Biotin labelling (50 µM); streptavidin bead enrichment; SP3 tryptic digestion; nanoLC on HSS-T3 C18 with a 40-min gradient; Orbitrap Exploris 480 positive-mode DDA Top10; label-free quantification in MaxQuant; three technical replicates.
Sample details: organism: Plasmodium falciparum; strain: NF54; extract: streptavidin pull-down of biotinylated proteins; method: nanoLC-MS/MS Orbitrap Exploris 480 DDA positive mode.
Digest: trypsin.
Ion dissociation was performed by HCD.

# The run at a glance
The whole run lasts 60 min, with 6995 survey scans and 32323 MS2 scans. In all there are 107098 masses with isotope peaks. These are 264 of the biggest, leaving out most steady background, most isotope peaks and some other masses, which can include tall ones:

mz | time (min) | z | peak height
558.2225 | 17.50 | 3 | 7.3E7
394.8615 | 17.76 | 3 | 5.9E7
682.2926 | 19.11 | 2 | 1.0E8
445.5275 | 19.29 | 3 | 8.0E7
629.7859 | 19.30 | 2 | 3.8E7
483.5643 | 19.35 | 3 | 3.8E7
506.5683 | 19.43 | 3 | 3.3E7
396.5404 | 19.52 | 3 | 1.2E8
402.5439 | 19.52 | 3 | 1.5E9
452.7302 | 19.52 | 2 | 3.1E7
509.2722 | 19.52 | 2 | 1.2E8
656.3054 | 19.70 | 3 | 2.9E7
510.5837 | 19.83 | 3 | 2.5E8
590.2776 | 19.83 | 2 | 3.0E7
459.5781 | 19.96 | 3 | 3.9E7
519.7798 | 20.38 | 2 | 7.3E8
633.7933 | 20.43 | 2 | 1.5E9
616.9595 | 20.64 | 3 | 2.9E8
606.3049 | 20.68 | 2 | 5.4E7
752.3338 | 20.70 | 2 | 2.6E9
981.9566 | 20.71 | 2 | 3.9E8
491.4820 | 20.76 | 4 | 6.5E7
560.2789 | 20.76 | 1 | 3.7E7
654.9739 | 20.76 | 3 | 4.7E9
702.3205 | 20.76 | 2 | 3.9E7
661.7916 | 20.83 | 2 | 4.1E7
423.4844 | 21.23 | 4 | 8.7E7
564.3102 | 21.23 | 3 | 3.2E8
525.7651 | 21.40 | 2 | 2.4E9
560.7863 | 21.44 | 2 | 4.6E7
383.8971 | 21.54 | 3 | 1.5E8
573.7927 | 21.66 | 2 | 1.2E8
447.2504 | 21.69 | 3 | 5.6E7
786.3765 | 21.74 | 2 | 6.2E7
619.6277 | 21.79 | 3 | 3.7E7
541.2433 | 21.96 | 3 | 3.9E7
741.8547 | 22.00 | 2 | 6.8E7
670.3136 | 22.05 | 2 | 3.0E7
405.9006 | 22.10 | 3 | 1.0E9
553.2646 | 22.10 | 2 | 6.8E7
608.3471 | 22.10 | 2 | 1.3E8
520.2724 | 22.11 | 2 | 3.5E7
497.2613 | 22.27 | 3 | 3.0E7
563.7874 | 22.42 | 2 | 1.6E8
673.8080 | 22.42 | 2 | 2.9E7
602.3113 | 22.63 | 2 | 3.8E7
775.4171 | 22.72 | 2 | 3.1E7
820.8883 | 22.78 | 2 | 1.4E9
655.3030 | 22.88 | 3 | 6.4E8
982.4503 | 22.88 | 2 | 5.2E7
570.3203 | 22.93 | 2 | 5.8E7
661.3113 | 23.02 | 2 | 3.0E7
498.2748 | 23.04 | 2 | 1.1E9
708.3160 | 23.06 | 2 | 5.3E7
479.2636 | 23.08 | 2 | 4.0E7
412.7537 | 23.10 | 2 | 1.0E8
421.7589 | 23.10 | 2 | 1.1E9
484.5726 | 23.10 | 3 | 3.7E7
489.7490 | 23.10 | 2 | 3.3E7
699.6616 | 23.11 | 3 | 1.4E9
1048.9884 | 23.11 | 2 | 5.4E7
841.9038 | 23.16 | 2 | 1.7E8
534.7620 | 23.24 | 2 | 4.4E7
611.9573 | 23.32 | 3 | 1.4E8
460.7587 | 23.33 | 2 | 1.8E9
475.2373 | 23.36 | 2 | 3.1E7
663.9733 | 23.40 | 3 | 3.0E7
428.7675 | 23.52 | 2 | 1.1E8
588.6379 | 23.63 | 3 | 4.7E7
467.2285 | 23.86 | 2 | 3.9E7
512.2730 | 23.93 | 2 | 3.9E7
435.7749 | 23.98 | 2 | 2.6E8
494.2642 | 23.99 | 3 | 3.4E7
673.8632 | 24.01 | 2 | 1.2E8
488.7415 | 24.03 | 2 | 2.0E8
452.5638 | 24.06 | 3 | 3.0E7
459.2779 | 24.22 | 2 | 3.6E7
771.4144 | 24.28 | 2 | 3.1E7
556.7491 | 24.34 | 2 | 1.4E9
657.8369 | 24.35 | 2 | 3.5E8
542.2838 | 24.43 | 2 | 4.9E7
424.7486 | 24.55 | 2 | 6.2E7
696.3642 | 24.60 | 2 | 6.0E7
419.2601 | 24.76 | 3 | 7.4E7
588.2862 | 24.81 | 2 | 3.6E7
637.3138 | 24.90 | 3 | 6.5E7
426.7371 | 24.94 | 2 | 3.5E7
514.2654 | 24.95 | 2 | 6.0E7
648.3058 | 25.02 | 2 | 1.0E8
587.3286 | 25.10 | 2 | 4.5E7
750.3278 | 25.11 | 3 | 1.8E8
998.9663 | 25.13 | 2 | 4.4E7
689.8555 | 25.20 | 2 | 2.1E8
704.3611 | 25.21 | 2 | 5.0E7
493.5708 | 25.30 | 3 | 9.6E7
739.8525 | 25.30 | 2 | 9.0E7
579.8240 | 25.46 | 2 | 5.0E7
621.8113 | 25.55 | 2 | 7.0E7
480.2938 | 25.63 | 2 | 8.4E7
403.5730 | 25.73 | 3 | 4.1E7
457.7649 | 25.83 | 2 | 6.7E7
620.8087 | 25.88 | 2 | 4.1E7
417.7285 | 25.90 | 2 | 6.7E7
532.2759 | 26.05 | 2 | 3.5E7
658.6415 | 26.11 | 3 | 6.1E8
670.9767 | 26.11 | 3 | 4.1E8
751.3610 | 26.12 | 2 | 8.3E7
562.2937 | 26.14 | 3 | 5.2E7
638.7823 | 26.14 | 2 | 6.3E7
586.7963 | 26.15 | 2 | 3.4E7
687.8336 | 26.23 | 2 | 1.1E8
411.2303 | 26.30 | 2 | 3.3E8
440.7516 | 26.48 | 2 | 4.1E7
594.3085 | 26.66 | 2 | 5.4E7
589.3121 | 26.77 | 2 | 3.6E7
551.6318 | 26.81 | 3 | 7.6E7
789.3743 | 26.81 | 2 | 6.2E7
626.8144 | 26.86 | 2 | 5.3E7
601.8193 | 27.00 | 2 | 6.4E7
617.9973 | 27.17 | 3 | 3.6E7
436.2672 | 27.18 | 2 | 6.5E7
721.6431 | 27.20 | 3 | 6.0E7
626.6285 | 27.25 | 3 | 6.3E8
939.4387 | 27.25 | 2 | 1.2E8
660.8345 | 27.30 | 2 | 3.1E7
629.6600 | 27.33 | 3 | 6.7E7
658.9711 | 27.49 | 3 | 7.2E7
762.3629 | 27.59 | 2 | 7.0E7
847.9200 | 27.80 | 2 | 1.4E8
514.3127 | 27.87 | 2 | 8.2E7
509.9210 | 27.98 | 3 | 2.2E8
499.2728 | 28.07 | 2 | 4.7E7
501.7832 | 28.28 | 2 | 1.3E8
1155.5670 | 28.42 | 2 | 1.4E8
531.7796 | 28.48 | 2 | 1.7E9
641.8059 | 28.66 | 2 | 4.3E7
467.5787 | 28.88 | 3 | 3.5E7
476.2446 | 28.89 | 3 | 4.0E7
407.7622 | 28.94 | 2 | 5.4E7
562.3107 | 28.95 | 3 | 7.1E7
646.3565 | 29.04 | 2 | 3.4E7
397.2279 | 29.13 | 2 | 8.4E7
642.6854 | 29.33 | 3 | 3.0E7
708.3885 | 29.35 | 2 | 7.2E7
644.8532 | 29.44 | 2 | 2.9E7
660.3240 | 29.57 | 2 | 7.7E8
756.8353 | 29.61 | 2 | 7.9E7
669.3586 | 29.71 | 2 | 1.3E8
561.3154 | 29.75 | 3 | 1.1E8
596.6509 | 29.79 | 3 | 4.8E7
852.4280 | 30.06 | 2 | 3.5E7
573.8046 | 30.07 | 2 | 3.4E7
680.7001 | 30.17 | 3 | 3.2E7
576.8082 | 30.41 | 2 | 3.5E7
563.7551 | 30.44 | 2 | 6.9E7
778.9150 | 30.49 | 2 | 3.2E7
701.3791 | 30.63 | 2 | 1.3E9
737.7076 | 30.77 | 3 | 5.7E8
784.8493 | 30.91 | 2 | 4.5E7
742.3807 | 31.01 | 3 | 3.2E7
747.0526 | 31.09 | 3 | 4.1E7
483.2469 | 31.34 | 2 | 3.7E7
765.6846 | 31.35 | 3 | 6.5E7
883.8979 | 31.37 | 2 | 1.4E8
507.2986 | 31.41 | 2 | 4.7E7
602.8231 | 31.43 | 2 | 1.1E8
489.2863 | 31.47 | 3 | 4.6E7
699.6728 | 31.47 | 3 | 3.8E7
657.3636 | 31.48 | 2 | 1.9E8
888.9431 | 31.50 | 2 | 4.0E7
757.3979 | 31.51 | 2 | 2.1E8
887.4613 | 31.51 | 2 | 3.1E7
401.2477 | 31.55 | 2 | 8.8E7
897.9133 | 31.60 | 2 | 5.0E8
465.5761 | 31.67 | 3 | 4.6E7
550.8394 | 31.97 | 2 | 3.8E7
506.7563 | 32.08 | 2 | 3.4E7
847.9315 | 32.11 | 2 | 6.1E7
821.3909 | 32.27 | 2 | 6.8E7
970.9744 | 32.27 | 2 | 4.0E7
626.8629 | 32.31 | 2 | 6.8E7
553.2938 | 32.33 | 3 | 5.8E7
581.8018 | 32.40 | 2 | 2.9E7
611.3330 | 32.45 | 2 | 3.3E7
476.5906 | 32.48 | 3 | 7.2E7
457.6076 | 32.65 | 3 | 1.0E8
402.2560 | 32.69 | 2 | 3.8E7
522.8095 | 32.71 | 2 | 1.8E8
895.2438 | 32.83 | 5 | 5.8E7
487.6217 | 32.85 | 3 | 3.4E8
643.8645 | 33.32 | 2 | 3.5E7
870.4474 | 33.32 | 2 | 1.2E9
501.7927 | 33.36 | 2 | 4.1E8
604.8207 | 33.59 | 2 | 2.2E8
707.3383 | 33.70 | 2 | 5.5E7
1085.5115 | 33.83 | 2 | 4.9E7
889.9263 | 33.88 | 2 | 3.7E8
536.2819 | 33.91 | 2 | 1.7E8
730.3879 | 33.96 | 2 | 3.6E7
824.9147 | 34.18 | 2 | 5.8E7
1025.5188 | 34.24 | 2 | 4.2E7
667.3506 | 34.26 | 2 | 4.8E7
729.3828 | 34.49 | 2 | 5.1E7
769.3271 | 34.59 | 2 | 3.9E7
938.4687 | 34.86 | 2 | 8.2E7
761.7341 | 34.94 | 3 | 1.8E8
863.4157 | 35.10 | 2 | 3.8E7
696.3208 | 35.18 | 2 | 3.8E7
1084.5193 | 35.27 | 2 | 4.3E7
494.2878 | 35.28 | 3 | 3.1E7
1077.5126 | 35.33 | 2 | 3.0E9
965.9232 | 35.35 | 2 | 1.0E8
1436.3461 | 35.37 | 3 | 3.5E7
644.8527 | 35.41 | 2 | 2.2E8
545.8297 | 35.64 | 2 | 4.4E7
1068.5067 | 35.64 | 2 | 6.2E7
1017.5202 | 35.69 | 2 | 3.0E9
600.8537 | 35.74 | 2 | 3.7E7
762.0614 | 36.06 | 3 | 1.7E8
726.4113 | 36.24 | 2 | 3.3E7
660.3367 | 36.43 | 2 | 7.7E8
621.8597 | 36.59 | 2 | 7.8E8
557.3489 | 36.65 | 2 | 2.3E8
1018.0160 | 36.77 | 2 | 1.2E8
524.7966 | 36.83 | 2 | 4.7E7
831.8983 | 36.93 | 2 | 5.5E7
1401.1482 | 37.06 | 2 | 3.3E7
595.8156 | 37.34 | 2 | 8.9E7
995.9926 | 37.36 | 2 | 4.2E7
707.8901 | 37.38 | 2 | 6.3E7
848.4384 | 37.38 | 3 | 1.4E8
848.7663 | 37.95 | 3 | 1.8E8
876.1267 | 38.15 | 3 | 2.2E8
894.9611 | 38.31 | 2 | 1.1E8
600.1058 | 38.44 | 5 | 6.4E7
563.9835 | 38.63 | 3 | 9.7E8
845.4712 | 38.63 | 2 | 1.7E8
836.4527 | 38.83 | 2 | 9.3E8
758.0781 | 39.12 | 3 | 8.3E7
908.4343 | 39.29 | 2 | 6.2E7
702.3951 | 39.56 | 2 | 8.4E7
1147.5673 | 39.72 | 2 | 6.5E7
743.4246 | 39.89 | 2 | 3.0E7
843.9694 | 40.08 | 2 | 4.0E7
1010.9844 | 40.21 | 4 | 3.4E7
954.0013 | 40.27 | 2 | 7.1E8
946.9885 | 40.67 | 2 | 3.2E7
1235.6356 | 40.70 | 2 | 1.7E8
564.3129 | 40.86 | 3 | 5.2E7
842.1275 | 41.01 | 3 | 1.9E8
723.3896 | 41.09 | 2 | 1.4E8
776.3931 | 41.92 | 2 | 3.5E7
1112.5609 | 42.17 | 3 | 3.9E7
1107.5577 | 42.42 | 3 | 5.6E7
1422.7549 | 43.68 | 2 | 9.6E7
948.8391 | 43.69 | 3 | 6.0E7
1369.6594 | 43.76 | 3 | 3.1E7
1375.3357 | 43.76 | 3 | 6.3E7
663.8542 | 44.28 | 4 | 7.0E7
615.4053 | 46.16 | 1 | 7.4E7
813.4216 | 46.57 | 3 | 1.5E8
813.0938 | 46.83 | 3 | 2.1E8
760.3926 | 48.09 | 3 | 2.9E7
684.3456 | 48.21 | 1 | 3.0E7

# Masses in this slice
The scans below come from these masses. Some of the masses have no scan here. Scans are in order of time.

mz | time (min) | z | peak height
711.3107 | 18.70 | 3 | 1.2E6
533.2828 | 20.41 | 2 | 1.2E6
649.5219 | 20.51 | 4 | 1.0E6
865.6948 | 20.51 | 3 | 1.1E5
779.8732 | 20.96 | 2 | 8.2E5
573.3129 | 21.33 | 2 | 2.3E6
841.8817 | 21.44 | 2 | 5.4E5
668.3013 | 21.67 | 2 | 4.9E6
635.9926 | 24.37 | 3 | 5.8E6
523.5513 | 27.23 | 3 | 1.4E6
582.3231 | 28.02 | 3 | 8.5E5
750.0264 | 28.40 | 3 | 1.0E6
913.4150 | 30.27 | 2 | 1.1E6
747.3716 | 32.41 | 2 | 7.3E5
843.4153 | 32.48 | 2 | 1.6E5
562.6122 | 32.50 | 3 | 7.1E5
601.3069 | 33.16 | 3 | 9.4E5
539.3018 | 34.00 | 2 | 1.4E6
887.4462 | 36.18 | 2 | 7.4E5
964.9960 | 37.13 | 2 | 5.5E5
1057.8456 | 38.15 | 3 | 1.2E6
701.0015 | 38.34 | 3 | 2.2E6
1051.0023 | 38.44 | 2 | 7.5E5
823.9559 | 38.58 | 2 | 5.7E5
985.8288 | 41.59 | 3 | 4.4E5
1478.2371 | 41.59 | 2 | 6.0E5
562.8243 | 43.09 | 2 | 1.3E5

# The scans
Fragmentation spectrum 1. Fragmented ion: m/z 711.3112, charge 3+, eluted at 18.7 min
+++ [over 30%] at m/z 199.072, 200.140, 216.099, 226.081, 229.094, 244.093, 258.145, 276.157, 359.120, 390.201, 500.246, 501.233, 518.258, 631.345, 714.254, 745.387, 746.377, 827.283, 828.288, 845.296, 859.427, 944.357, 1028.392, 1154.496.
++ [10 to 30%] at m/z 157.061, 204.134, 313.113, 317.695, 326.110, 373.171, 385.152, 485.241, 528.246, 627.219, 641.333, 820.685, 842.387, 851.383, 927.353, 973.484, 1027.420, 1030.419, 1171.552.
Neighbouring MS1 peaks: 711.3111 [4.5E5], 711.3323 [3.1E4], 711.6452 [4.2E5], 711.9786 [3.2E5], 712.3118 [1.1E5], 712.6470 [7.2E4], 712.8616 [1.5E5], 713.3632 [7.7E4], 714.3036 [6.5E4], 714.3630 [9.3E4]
Hits: {"NEDMHSMVTNNNNIQNEK": "99%"}
Fragment matches: y2 276.157 | y3 390.201 | y4 518.258 | y5 631.345 | y6 745.387 | y7 859.427 | y8 973.484 | b2 244.093 | b3 359.120 | b5 627.219 | b6 714.254 | b7 845.296 | b8 944.357 | y2-H2O 258.145 | y3-NH3 373.171 | y4-H2O 500.246 | y4-NH3 501.233 | y10-NH3 1171.552 | b2-H2O 226.081 | b7-H2O 827.283 | b9-NH3 1028.392 | a2 216.099 | int NN 229.094 | b7-H2O iso1 828.288

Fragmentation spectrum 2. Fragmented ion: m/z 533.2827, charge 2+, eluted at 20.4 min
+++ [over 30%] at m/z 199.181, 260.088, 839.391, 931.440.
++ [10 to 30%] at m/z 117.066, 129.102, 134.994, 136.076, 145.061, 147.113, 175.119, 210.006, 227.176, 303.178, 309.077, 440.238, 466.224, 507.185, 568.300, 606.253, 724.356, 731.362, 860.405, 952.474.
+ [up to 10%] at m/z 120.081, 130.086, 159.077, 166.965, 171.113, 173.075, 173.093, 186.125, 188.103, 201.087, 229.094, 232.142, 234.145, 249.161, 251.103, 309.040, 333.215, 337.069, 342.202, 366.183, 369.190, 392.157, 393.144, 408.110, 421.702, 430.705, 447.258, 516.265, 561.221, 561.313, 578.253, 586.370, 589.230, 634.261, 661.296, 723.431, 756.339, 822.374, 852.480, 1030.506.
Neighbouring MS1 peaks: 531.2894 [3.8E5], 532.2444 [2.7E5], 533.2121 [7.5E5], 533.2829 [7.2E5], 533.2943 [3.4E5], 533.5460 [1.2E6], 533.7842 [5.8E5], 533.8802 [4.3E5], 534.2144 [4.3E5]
Hits: {"LIDYNNVSK": "99%"}
Fragment matches: y1 147.113 | y2 234.145 | y3 333.215 | y4 447.258 | y7 839.391 | y8 952.474 | b2 227.176 | b3 342.202 | y1-H2O 129.102 | y1-NH3 130.086 | a2 199.181 | int YNN 392.157 | int DYN 393.144 | int DYNN 507.185 | immonium Y 136.076

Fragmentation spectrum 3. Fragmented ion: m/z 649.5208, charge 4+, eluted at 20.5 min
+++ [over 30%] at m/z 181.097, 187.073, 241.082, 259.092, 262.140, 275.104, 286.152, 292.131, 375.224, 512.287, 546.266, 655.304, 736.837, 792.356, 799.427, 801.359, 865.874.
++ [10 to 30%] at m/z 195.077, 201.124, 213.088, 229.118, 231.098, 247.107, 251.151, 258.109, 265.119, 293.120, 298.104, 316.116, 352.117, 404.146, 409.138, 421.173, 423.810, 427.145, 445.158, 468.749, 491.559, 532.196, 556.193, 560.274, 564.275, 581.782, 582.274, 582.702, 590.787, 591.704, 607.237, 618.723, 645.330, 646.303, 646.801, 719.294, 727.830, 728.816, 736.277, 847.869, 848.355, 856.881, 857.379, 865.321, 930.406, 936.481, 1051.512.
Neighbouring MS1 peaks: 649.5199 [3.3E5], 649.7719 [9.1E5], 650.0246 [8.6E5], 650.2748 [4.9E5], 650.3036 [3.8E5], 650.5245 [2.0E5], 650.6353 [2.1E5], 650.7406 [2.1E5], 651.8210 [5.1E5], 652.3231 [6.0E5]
Hits: {"YQEGEEEEEYEEDHSSIHIDK": "99%"}
Fragment matches: y2 262.140 | y3 375.224 | y4 512.287 | y7 799.427 | y8 936.481 | y8^2 468.749 | y9 1051.512 | y10^2 590.787 | y11^2 655.304 | y12^2 736.837 | y12^3 491.559 | y13^2 801.359 | y14^2 865.874 | y15^2 930.406 | b2 292.131 | b3 421.173 | b5 607.237 | b6 736.277 | b7 865.321 | y10-H2O^2 581.782 | y10-NH3^2 582.274 | y11-H2O^2 646.303 | y11-NH3^2 646.801 | y12-H2O^2 727.830 | y13-H2O^2 792.356 | y14-H2O^2 856.881 | y14-NH3^2 857.379 | b2-NH3 275.104 | b3-NH3 404.146 | int EG 187.073 | int SI 201.124 | int ID 229.118 | int EE-CO 231.098 | int EE-H2O 241.082 | int IH 251.151 | int QE 258.109 | int EE 259.092 | int EGE-H2O 298.104 | int EGE 316.116 | int EGEE 445.158

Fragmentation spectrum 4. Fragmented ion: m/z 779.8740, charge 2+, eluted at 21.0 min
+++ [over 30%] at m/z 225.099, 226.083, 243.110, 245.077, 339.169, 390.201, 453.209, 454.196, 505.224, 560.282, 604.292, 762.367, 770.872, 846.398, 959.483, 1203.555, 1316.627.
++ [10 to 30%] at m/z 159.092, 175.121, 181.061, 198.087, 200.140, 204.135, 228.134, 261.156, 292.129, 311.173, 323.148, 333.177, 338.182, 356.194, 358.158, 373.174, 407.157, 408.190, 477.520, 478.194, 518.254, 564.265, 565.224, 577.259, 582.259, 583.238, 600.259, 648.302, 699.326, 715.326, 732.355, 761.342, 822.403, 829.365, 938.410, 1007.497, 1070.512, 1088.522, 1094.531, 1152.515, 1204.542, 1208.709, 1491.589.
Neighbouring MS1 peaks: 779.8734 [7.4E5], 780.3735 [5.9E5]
Hits: {"QNLDEINQVDNEK": "99%"}
Fragment matches: y3 390.201 | y4 505.224 | y5 604.292 | y6 732.355 | y7 846.398 | y8 959.483 | y9 1088.522 | y10 1203.555 | y11 1316.627 | b2 243.110 | b3 356.194 | b5 600.259 | y3-NH3 373.174 | y6-NH3 715.326 | y7-NH3 829.365 | y9-H2O 1070.512 | b2-H2O 225.099 | b2-NH3 226.083 | b3-H2O 338.182 | b3-NH3 339.169 | b4-H2O 453.209 | b4-NH3 454.196 | b5-H2O 582.259 | b5-NH3 583.238 | b8-NH3 938.410 | b10-NH3 1152.515 | parent-H2O^2 770.872 | int NL-CO 200.140 | int NL 228.134 | int DE 245.077

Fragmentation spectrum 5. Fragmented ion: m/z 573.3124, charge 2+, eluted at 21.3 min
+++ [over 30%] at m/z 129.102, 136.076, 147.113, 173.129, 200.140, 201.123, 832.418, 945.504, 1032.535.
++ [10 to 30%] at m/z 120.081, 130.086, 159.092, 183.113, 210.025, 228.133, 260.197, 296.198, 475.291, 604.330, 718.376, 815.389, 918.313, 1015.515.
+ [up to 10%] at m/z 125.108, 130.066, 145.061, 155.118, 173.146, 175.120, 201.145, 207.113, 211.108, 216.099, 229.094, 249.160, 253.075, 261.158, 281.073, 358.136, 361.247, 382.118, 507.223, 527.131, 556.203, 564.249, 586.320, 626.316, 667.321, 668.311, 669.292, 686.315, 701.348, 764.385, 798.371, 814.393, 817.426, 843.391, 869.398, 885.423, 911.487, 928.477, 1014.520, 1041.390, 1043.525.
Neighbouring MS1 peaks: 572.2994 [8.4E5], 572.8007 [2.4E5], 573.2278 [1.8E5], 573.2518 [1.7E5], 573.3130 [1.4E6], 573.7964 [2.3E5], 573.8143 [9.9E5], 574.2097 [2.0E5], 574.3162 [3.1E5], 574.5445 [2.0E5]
Hits: {"LSINNENTLK": "99%"}
Fragment matches: y1 147.113 | y2 260.197 | y3 361.247 | y4 475.291 | y5 604.330 | y6 718.376 | y7 832.418 | y8 945.504 | y9 1032.535 | b2 201.123 | y1-H2O 129.102 | y1-NH3 130.086 | y5-H2O 586.320 | y6-NH3 701.348 | y7-NH3 815.389 | y8-NH3 928.477 | y9-H2O 1014.520 | y9-NH3 1015.515 | b2-H2O 183.113 | b3-H2O 296.198 | b8-NH3 869.398 | a2 173.129 | int IN-CO 200.140 | int NT 216.099 | int IN 228.133 | int NN 229.094 | int NNE 358.136 | int IN-CO iso1 201.145

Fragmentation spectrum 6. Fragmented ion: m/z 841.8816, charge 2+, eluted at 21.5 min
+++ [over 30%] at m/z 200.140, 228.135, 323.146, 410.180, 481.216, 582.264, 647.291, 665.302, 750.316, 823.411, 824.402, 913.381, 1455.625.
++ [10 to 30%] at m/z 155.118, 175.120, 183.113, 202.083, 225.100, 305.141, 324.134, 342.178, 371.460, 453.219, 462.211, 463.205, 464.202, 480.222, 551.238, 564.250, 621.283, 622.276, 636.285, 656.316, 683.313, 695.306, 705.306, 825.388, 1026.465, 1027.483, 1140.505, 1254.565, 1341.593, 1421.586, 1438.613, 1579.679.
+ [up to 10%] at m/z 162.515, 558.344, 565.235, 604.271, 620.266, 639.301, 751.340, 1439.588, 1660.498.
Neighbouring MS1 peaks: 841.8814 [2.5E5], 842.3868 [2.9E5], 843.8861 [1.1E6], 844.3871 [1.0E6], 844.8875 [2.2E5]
Hits: {"NINSNNLYNENMSR": "99%"}
Fragment matches: y1 175.120 | y5 636.285 | y6 750.316 | y7 913.381 | y8 1026.465 | y9 1140.505 | y10 1254.565 | y11 1341.593 | y12 1455.625 | b2 228.135 | b3 342.178 | b12 1421.586 | y12-NH3 1438.613 | a2 200.140

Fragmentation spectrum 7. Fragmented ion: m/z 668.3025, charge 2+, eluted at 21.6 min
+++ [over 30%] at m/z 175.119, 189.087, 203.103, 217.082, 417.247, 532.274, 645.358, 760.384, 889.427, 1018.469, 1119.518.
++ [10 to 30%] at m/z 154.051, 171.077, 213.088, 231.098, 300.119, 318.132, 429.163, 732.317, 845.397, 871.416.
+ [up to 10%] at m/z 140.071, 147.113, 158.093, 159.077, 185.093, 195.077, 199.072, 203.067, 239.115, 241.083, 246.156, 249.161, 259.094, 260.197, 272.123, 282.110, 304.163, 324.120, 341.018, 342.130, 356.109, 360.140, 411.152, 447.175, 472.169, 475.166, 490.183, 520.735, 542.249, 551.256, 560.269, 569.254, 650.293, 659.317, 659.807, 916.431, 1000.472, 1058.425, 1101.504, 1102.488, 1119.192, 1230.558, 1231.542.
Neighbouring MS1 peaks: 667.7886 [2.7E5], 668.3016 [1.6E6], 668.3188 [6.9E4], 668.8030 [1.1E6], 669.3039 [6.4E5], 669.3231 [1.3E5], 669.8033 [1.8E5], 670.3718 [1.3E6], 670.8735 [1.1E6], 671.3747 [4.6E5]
Hits: {"SETEEDLDLER": "99%"}
Fragment matches: y1 175.119 | y2 304.163 | y3 417.247 | y4 532.274 | y5 645.358 | y6 760.384 | y7 889.427 | y8 1018.469 | y9 1119.518 | y9^2 560.269 | b2 217.082 | b3 318.132 | b4 447.175 | y1-NH3 158.093 | y7-H2O 871.416 | y9-H2O 1101.504 | y9-NH3 1102.488 | y9-H2O^2 551.256 | y10-H2O 1230.558 | y10-NH3 1231.542 | b2-H2O 199.072 | b3-H2O 300.119 | b4-H2O 429.163 | a2 189.087 | int ET-CO 203.103 | int ET-H2O 213.088 | int ET 231.098 | int EE-H2O 241.083 | int EE 259.094 | int ETE-H2O 342.130 | int ETE 360.140 | int TEED 475.166

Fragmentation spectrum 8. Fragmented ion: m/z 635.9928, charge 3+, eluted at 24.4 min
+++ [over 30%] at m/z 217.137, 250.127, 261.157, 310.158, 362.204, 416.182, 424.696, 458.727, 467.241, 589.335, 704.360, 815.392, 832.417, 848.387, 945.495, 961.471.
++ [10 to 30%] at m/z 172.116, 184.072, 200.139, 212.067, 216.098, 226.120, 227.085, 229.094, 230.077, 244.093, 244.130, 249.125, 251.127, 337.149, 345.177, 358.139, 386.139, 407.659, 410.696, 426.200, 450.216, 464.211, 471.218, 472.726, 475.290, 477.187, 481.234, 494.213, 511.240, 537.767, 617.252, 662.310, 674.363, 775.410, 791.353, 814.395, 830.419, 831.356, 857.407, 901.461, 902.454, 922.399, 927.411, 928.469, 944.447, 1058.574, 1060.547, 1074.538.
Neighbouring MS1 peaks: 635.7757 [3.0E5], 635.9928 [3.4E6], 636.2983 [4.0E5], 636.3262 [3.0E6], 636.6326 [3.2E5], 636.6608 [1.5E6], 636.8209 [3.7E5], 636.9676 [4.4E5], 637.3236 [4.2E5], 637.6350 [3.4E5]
Hits: {"NGSPTDIYILVNDSNKR": "75%", "something unlisted": "25%"}
Fragment matches: y5^2 310.158 | y7 832.417 | y8 945.495 | y9 1058.574 | b8 848.387 | b9 961.471 | b10 1074.538 | y4-NH3^2 244.130 | y7-H2O 814.395 | y7-NH3 815.392 | y8-NH3 928.469 | b8-NH3 831.356 | b9-NH3 944.447 | b16-H2O^2 857.407

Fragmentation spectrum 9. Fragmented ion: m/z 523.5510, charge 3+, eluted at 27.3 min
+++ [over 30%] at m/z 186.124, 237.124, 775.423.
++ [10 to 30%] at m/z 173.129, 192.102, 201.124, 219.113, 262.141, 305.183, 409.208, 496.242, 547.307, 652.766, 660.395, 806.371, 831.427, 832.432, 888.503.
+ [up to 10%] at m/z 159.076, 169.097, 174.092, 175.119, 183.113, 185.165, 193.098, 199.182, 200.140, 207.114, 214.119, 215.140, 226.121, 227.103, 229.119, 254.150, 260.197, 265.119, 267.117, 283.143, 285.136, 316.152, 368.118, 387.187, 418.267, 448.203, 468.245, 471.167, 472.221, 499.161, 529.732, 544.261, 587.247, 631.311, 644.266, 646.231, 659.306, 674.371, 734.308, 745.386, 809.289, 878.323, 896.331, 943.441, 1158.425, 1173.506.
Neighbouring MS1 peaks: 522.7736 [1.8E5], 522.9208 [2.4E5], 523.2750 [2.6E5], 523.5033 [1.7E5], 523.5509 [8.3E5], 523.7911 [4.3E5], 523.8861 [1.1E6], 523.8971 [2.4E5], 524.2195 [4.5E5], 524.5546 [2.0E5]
Hits: {"TYMDDHFYSFDK": "99%"}
Fragment matches: y2 262.141 | y3 409.208 | y4 496.242 | y5 659.306 | y6 806.371 | y7 943.441 | y7^2 472.221 | y8^2 529.732 | y9 1173.506 | y9^2 587.247 | y10^2 652.766 | y11^2 734.308 | b2 265.119 | a2 237.124 | int DDH 368.118 | int HFY 448.203 | int MDDH 499.161

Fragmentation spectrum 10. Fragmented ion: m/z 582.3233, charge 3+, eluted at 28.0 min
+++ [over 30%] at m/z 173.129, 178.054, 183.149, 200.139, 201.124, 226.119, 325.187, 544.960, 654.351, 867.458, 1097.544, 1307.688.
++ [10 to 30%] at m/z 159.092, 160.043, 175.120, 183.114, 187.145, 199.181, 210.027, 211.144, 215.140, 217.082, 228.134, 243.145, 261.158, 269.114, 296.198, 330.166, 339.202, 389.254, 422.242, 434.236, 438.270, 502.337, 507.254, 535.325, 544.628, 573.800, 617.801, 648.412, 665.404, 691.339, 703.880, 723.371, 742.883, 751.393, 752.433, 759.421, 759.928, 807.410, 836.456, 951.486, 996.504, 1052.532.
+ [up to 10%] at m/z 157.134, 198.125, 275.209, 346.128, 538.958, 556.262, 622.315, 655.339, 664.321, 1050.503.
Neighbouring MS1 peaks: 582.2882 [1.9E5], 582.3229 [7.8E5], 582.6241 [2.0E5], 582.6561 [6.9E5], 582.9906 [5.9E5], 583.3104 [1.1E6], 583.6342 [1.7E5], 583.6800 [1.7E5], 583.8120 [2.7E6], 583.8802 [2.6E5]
Hits: {"IPQVPITEDSYLNKK": "99%"}
Fragment matches: y2 275.209 | y3 389.254 | y4 502.337 | y5 665.404 | y6 752.433 | y7 867.458 | y7^2 434.236 | y8 996.504 | y9 1097.544 | y11 1307.688 | y11^2 654.351 | y12^2 703.880 | y14^3 544.628 | b2 211.144 | b3 339.202 | b4 438.270 | b5 535.325 | b6 648.412 | a2 183.149 | int PQV 325.187 | int TED 346.128 | int PQVP 422.242 | int PITED 556.262 | y14^3 iso1 544.960

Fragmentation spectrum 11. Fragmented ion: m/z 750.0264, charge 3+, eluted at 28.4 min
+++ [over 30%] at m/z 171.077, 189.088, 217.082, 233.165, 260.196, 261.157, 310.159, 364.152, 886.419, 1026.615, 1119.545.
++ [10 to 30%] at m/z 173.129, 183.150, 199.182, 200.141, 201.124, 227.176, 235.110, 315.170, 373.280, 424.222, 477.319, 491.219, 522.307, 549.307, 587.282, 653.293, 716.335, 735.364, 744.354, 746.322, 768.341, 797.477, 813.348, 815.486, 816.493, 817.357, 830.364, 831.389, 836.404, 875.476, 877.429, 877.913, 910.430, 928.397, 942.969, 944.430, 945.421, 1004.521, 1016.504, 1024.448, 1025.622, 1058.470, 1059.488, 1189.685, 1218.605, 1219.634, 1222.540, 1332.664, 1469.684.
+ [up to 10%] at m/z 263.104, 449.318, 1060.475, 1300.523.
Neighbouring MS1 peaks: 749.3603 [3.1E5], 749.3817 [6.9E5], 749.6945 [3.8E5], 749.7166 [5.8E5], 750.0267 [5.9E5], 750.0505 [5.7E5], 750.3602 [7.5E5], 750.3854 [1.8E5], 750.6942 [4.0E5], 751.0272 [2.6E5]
Hits: {"TDFITNSHNVDEC[Carbamidomethyl]ENVILK": "99%"}
Fragment matches: y2 260.196 | y3 373.280 | y7 875.476 | y8 1004.521 | y9 1119.545 | y10 1218.605 | y11 1332.664 | y12 1469.684 | y12^2 735.364 | y15^2 886.419 | y16^2 942.969 | y17^2 1016.504 | b2 217.082 | b3 364.152 | y15-H2O^2 877.429 | y15-NH3^2 877.913 | a2 189.088 | parent-NH3^3 744.354 | int DF-CO 235.110 | int DF 263.104
Probably co-isolated: ILLHPGPSPLYNNNEYYNK, 3+, precursor 749.38. Ions: b2 227.176 | y2 261.157 | y3 424.222 | b4 477.319 | y5 716.335 | b8 815.486 | b10 1025.622

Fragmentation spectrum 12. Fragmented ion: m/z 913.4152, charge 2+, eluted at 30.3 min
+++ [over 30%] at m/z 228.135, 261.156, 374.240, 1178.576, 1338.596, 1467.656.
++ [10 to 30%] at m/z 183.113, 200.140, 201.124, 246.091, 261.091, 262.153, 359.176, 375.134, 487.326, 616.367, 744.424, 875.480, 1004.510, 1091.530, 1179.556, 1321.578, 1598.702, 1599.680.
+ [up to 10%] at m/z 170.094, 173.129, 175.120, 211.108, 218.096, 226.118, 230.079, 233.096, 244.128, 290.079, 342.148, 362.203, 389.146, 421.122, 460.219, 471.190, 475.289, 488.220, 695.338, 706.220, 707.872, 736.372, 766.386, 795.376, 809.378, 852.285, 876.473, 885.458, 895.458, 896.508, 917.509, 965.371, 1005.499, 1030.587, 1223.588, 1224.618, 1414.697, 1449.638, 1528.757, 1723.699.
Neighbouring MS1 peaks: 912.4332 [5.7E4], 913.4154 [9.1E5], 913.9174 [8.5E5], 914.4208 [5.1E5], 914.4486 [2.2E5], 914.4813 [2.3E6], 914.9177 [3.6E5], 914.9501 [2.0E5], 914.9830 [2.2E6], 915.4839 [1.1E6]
Hits: {"INMEC[Carbamidomethyl]SSEMQEILNK": "99%"}
Fragment matches: y2 261.156 | y3 374.240 | y4 487.326 | y5 616.367 | y6 744.424 | y7 875.480 | y8 1004.510 | y9 1091.530 | y10 1178.576 | y11 1338.596 | y12 1467.656 | y13 1598.702 | b2 228.135 | b3 359.176 | b4 488.220 | y2-NH3 244.128 | y11-NH3 1321.578 | y12-H2O 1449.638 | b2-NH3 211.108 | b3-NH3 342.148 | b4-NH3 471.190 | a2 200.140 | int NM-CO 218.096 | int ME-CO 233.096 | int NM 246.091 | int ME 261.091 | int EC[Carbamidomethyl] 290.079 | int NME 375.134 | int MEC[Carbamidomethyl] 421.122

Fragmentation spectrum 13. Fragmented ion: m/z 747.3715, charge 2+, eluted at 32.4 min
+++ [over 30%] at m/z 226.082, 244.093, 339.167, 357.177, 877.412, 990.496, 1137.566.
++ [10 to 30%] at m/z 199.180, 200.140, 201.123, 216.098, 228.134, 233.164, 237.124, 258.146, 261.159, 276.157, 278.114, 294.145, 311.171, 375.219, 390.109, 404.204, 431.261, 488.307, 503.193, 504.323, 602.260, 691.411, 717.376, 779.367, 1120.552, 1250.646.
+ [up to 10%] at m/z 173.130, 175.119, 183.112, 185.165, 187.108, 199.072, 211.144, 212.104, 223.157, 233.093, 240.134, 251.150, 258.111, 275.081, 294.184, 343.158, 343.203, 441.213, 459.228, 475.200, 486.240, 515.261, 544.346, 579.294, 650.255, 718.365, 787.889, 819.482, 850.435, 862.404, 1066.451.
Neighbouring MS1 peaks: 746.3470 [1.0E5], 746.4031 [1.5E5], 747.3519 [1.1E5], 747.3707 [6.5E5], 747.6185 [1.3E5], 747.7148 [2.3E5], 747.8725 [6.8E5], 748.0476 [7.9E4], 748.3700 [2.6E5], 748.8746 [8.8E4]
Hits: {"ENLFIC[Carbamidomethyl]NDLVEK": "99%"}
Fragment matches: y2 276.157 | y3 375.219 | y4 488.307 | y6 717.376 | y7 877.412 | y8 990.496 | y9 1137.566 | y10 1250.646 | b2 244.093 | b3 357.177 | y2-H2O 258.146 | y9-NH3 1120.552 | b2-H2O 226.082 | b3-H2O 339.167 | b4-H2O 486.240 | a2 216.098 | int NL-CO 200.140 | int NL 228.134 | int LF-CO 233.164 | int LF 261.159 | int C[Carbamidomethyl]N 275.081 | int C[Carbamidomethyl]ND 390.109 | int IC[Carbamidomethyl]ND 503.193

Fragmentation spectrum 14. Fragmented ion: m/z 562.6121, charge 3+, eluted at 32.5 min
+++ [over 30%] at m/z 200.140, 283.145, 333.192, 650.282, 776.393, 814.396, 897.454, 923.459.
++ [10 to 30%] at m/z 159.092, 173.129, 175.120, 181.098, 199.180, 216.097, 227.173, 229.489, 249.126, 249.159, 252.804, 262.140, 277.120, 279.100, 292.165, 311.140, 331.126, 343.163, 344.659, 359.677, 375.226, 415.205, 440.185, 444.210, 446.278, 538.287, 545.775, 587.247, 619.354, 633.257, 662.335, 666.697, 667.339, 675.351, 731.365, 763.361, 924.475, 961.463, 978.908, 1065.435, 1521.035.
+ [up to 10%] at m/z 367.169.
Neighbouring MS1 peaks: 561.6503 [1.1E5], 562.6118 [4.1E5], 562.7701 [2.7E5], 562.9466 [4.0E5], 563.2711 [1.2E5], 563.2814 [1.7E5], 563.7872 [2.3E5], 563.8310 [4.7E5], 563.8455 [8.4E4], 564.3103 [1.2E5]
Hits: {"YKEDNIFTNDLWK": "99%"}
Fragment matches: y2 333.192 | y3 446.278 | y5 675.351 | y6 776.393 | y7 923.459 | b2 292.165 | b5 650.282 | b6 763.361 | b5-NH3 633.257 | int TND 331.126 | int DNI 343.163 | int TNDL 444.210 | immonium W 159.092
Probably co-isolated: YFFEYIDK, 2+, precursor 562.77. Ions: y2 262.140 | b2 311.140 | y3 375.226 | y4 538.287 | b4 587.247 | y6 814.396 | y7 961.463

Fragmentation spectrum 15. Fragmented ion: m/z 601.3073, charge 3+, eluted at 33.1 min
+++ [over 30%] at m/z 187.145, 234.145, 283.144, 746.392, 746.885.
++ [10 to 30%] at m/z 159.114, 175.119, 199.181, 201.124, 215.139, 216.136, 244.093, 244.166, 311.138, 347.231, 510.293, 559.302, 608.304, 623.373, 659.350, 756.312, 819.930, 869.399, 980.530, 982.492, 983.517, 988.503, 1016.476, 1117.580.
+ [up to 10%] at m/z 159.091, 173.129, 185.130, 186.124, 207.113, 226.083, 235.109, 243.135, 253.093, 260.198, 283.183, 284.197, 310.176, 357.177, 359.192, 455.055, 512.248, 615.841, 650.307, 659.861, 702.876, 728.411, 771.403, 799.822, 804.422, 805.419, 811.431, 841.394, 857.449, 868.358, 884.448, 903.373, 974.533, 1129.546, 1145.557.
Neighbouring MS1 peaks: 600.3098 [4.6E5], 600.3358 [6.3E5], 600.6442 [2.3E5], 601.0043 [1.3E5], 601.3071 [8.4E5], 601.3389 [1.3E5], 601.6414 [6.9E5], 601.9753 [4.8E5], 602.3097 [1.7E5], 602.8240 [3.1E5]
Hits: {"YFSSSLHDEILYLSK": "99%"}
Fragment matches: y2 234.145 | y3 347.231 | y4 510.293 | y5 623.373 | y8 980.530 | y9 1117.580 | y9^2 559.302 | y10^2 615.841 | y11^2 659.350 | y12^2 702.876 | y13^2 746.392 | y14^2 819.930 | b2 311.138 | y2-H2O 216.136 | a2 283.144 | int SL-CO 173.129 | int SL 201.124 | int FS-CO 207.113 | int EI-CO 215.139 | int FS 235.109 | int EI 243.135 | int HD 253.093

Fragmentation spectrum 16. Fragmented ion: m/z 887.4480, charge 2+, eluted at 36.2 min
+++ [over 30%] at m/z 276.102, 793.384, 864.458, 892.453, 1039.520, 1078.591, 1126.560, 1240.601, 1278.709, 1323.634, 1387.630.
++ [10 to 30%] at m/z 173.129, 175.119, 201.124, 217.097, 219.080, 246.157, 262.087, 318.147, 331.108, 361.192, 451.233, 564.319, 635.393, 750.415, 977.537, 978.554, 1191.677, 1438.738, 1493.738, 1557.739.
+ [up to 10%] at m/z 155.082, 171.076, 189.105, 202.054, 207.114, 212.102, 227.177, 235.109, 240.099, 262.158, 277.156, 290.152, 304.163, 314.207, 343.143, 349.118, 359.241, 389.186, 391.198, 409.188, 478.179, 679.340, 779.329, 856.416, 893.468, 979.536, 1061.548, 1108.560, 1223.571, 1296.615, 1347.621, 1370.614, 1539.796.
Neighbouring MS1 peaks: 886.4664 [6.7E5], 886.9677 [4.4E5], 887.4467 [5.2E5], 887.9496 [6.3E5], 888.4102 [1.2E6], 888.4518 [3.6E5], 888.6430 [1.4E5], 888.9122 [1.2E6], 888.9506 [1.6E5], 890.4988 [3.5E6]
Hits: {"FSTC[Carbamidomethyl]SITLNDYLIAR": "99%"}
Fragment matches: y1 175.119 | y2 246.157 | y3 359.241 | y5 635.393 | y6 750.415 | y7 864.458 | y8 977.537 | y9 1078.591 | y10 1191.677 | y11 1278.709 | y12 1438.738 | y13 1539.796 | b2 235.109 | b2-H2O 217.097 | b3-H2O 318.147 | b4-H2O 478.179 | a2 207.114 | int STC[Carbamidomethyl]-H2O 331.108 | int STC[Carbamidomethyl] 349.118

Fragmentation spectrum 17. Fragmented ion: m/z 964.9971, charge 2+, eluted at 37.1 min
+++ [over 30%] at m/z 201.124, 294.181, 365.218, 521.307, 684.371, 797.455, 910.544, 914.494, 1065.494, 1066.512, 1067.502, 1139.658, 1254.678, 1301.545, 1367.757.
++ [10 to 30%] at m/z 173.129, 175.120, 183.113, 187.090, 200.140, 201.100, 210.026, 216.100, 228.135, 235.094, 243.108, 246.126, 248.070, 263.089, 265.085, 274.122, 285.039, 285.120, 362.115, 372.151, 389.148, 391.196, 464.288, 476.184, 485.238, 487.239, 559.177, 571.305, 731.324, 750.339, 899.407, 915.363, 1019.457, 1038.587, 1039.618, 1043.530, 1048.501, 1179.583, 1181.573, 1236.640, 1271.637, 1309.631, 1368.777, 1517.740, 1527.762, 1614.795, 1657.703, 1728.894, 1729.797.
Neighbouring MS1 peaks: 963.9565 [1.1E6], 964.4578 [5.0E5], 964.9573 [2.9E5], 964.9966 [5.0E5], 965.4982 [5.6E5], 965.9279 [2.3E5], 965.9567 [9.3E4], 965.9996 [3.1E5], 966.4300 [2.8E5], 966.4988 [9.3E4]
Hits: {"VTGGSC[Carbamidomethyl]LDTQLIYGVAFK": "99%"}
Fragment matches: y2 294.181 | y3 365.218 | y4 464.288 | y5 521.307 | y6 684.371 | y7 797.455 | y8 910.544 | y9 1038.587 | y10 1139.658 | y11 1254.678 | y12 1367.757 | y13 1527.762 | y14 1614.795 | y16 1728.894 | b2 201.124 | b10 1019.457 | y11-H2O 1236.640 | b2-H2O 183.113 | a2 173.129 | int TGG 216.100 | int GVA 228.135 | int C[Carbamidomethyl]L-CO 246.126 | int SC[Carbamidomethyl] 248.070 | int C[Carbamidomethyl]L 274.122 | int GGSC[Carbamidomethyl] 362.115 | int C[Carbamidomethyl]LD 389.148 | int YGVA 391.196 | int SC[Carbamidomethyl]LD 476.184

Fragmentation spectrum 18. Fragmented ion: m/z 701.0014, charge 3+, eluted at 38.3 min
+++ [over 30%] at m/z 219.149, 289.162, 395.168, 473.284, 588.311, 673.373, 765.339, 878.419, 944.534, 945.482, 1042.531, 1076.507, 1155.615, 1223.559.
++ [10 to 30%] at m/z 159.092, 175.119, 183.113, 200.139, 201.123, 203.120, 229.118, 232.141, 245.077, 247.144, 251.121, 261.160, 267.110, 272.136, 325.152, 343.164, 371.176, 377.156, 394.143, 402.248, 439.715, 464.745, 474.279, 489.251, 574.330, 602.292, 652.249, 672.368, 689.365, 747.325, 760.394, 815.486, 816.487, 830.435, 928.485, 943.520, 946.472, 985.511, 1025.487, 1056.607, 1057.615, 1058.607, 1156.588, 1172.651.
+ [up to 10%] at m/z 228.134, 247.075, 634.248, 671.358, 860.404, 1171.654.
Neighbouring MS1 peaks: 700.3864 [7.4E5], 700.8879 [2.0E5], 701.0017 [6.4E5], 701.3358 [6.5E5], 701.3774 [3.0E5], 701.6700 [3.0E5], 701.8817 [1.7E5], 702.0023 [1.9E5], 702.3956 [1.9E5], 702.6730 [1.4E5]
Hits: {"EHQPC[Carbamidomethyl]IIFMDEIDAIGGR": "99%"}
Fragment matches: y1 175.119 | y2 232.141 | y3 289.162 | y4 402.248 | y5 473.284 | y6 588.311 | y8 830.435 | y10 1076.507 | b2 267.110 | b3 395.168 | b5 652.249 | b6 765.339 | b7 878.419 | b7^2 439.715 | b8 1025.487 | y3-NH3 272.136 | b3-H2O 377.156 | b5-H2O 634.248 | b6-H2O 747.325 | b7-H2O 860.404 | int ID-CO 201.123 | int IGG 228.134 | int ID 229.118 | int DE 245.077 | int MD 247.075 | int IF 261.160 | int PC[Carbamidomethyl]I 371.176 | int FMD 394.143

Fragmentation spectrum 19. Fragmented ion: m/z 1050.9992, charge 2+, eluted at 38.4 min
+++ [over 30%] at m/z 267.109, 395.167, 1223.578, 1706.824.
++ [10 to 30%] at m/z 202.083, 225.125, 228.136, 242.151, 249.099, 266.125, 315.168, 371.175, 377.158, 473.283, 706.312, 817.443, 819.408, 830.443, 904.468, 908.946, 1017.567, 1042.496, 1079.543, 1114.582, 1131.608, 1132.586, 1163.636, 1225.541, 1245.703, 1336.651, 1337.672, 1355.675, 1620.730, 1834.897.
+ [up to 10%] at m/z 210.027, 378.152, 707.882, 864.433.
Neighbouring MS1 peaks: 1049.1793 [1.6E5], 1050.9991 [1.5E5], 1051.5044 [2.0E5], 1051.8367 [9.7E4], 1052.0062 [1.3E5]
Same neutral mass as scan 18, at another charge and at about the same time. The peaks in common include that scan's b2, b3, y5 and y8.
Hits: {"EHQPC[Carbamidomethyl]IIFMDEIDAIGGR": "90%"}
Fragment matches: y5 473.283 | y8 830.443 | y11 1223.578 | y12 1336.651 | y15 1706.824 | y16 1834.897 | b2 267.109 | b3 395.167 | y16-H2O^2 908.946 | b2-H2O 249.099 | b3-H2O 377.158 | parent-NH3^2 1042.496 | int IGG 228.136 | int AIG 242.151 | int HQ 266.125 | int PC[Carbamidomethyl]I 371.175

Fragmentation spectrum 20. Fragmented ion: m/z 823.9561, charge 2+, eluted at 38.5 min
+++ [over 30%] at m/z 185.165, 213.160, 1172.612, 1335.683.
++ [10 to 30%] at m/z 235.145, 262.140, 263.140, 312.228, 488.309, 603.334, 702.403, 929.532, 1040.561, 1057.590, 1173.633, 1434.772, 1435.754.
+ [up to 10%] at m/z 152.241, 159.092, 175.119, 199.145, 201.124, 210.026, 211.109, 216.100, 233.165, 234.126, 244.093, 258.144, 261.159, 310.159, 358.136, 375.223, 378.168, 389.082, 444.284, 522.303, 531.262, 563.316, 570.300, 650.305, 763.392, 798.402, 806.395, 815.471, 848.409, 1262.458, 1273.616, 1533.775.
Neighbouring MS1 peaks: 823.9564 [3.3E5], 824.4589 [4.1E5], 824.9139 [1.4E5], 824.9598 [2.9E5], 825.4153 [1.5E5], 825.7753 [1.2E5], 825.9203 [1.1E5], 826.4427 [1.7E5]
Hits: {"IVVYDQNIVDLIDK": "99%"}
Fragment matches: y2 262.140 | y3 375.223 | y4 488.309 | y5 603.334 | y6 702.403 | y8 929.532 | y9 1057.590 | y10 1172.612 | y11 1335.683 | b2 213.160 | b3 312.228 | y9-NH3 1040.561 | a2 185.165 | int VV 199.145 | int DQ-CO 216.100 | int VY-CO 235.145 | int DQ 244.093 | int VY 263.140 | int DQN 358.136 | int VYD 378.168

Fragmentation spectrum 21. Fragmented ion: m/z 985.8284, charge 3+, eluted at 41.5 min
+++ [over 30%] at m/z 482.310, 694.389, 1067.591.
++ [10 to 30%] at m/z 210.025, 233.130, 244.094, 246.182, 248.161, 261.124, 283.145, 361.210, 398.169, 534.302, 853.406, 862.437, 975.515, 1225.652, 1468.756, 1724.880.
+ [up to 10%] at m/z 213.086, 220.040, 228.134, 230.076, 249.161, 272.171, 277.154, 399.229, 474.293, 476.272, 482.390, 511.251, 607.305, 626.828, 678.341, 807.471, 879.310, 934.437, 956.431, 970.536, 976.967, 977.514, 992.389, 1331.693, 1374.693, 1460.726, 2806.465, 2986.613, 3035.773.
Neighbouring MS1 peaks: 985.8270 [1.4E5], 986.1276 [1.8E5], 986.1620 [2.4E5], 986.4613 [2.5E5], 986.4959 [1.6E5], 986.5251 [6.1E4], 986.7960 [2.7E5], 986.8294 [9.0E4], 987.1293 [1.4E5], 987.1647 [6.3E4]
Hits: {"YFPDANLINDPNLNEGTPYLPDPLPR": "90%"}
Fragment matches: y2 272.171 | y4 482.310 | y6 694.389 | y7 807.471 | y8 970.536 | y9 1067.591 | y9^2 534.302 | y11 1225.652 | y13 1468.756 | a2 283.145 | int PD 213.086 | int NL 228.134 | int ND 230.076 | int PY-CO 233.130 | int NE 244.094 | int YL-CO 249.161 | int PY 261.124 | int YL 277.154 | int PDAN 398.169 | int PDANL 511.251

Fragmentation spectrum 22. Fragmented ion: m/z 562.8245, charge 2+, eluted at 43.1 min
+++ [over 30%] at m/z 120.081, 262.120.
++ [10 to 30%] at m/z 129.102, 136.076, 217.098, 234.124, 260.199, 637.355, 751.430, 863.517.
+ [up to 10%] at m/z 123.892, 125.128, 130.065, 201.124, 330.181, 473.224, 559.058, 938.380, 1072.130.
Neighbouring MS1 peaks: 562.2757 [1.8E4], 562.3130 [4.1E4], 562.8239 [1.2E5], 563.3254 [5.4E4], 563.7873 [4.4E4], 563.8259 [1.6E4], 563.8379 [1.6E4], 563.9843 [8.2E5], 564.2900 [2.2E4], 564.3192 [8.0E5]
Hits: {"FNLIETFLK": "60%", "something unlisted": "40%"}
Fragment matches: y2 260.199 | y5 637.355 | y7 863.517 | b2 262.120 | y1-H2O 129.102 | a2 234.124 | immonium F 120.081

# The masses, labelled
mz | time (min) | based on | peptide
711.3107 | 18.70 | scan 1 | NEDMHSMVTNNNNIQNEK
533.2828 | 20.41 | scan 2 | LIDYNNVSK
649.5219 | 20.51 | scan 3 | YQEGEEEEEYEEDHSSIHIDK
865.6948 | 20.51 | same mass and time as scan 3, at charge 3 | YQEGEEEEEYEEDHSSIHIDK
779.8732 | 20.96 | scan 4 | QNLDEINQVDNEK
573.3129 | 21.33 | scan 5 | LSINNENTLK
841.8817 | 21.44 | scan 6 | NINSNNLYNENMSR
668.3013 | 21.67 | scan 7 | SETEEDLDLER
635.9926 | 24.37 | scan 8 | NGSPTDIYILVNDSNKR (uncertain)
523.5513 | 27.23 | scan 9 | TYMDDHFYSFDK
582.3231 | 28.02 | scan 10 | IPQVPITEDSYLNKK
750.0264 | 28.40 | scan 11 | TDFITNSHNVDEC[Carbamidomethyl]ENVILK
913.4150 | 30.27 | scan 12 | INMEC[Carbamidomethyl]SSEMQEILNK
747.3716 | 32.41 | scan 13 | ENLFIC[Carbamidomethyl]NDLVEK
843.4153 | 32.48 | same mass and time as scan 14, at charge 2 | YKEDNIFTNDLWK
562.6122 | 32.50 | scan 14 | YKEDNIFTNDLWK
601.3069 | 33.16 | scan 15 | YFSSSLHDEILYLSK
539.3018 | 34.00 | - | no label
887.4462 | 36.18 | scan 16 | FSTC[Carbamidomethyl]SITLNDYLIAR
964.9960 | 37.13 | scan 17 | VTGGSC[Carbamidomethyl]LDTQLIYGVAFK
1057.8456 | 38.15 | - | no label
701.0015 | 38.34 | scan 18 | EHQPC[Carbamidomethyl]IIFMDEIDAIGGR
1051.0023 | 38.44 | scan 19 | EHQPC[Carbamidomethyl]IIFMDEIDAIGGR
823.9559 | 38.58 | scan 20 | IVVYDQNIVDLIDK
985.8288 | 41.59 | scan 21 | YFPDANLINDPNLNEGTPYLPDPLPR
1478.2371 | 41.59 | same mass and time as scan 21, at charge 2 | YFPDANLINDPNLNEGTPYLPDPLPR
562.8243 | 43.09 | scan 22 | FNLIETFLK (uncertain)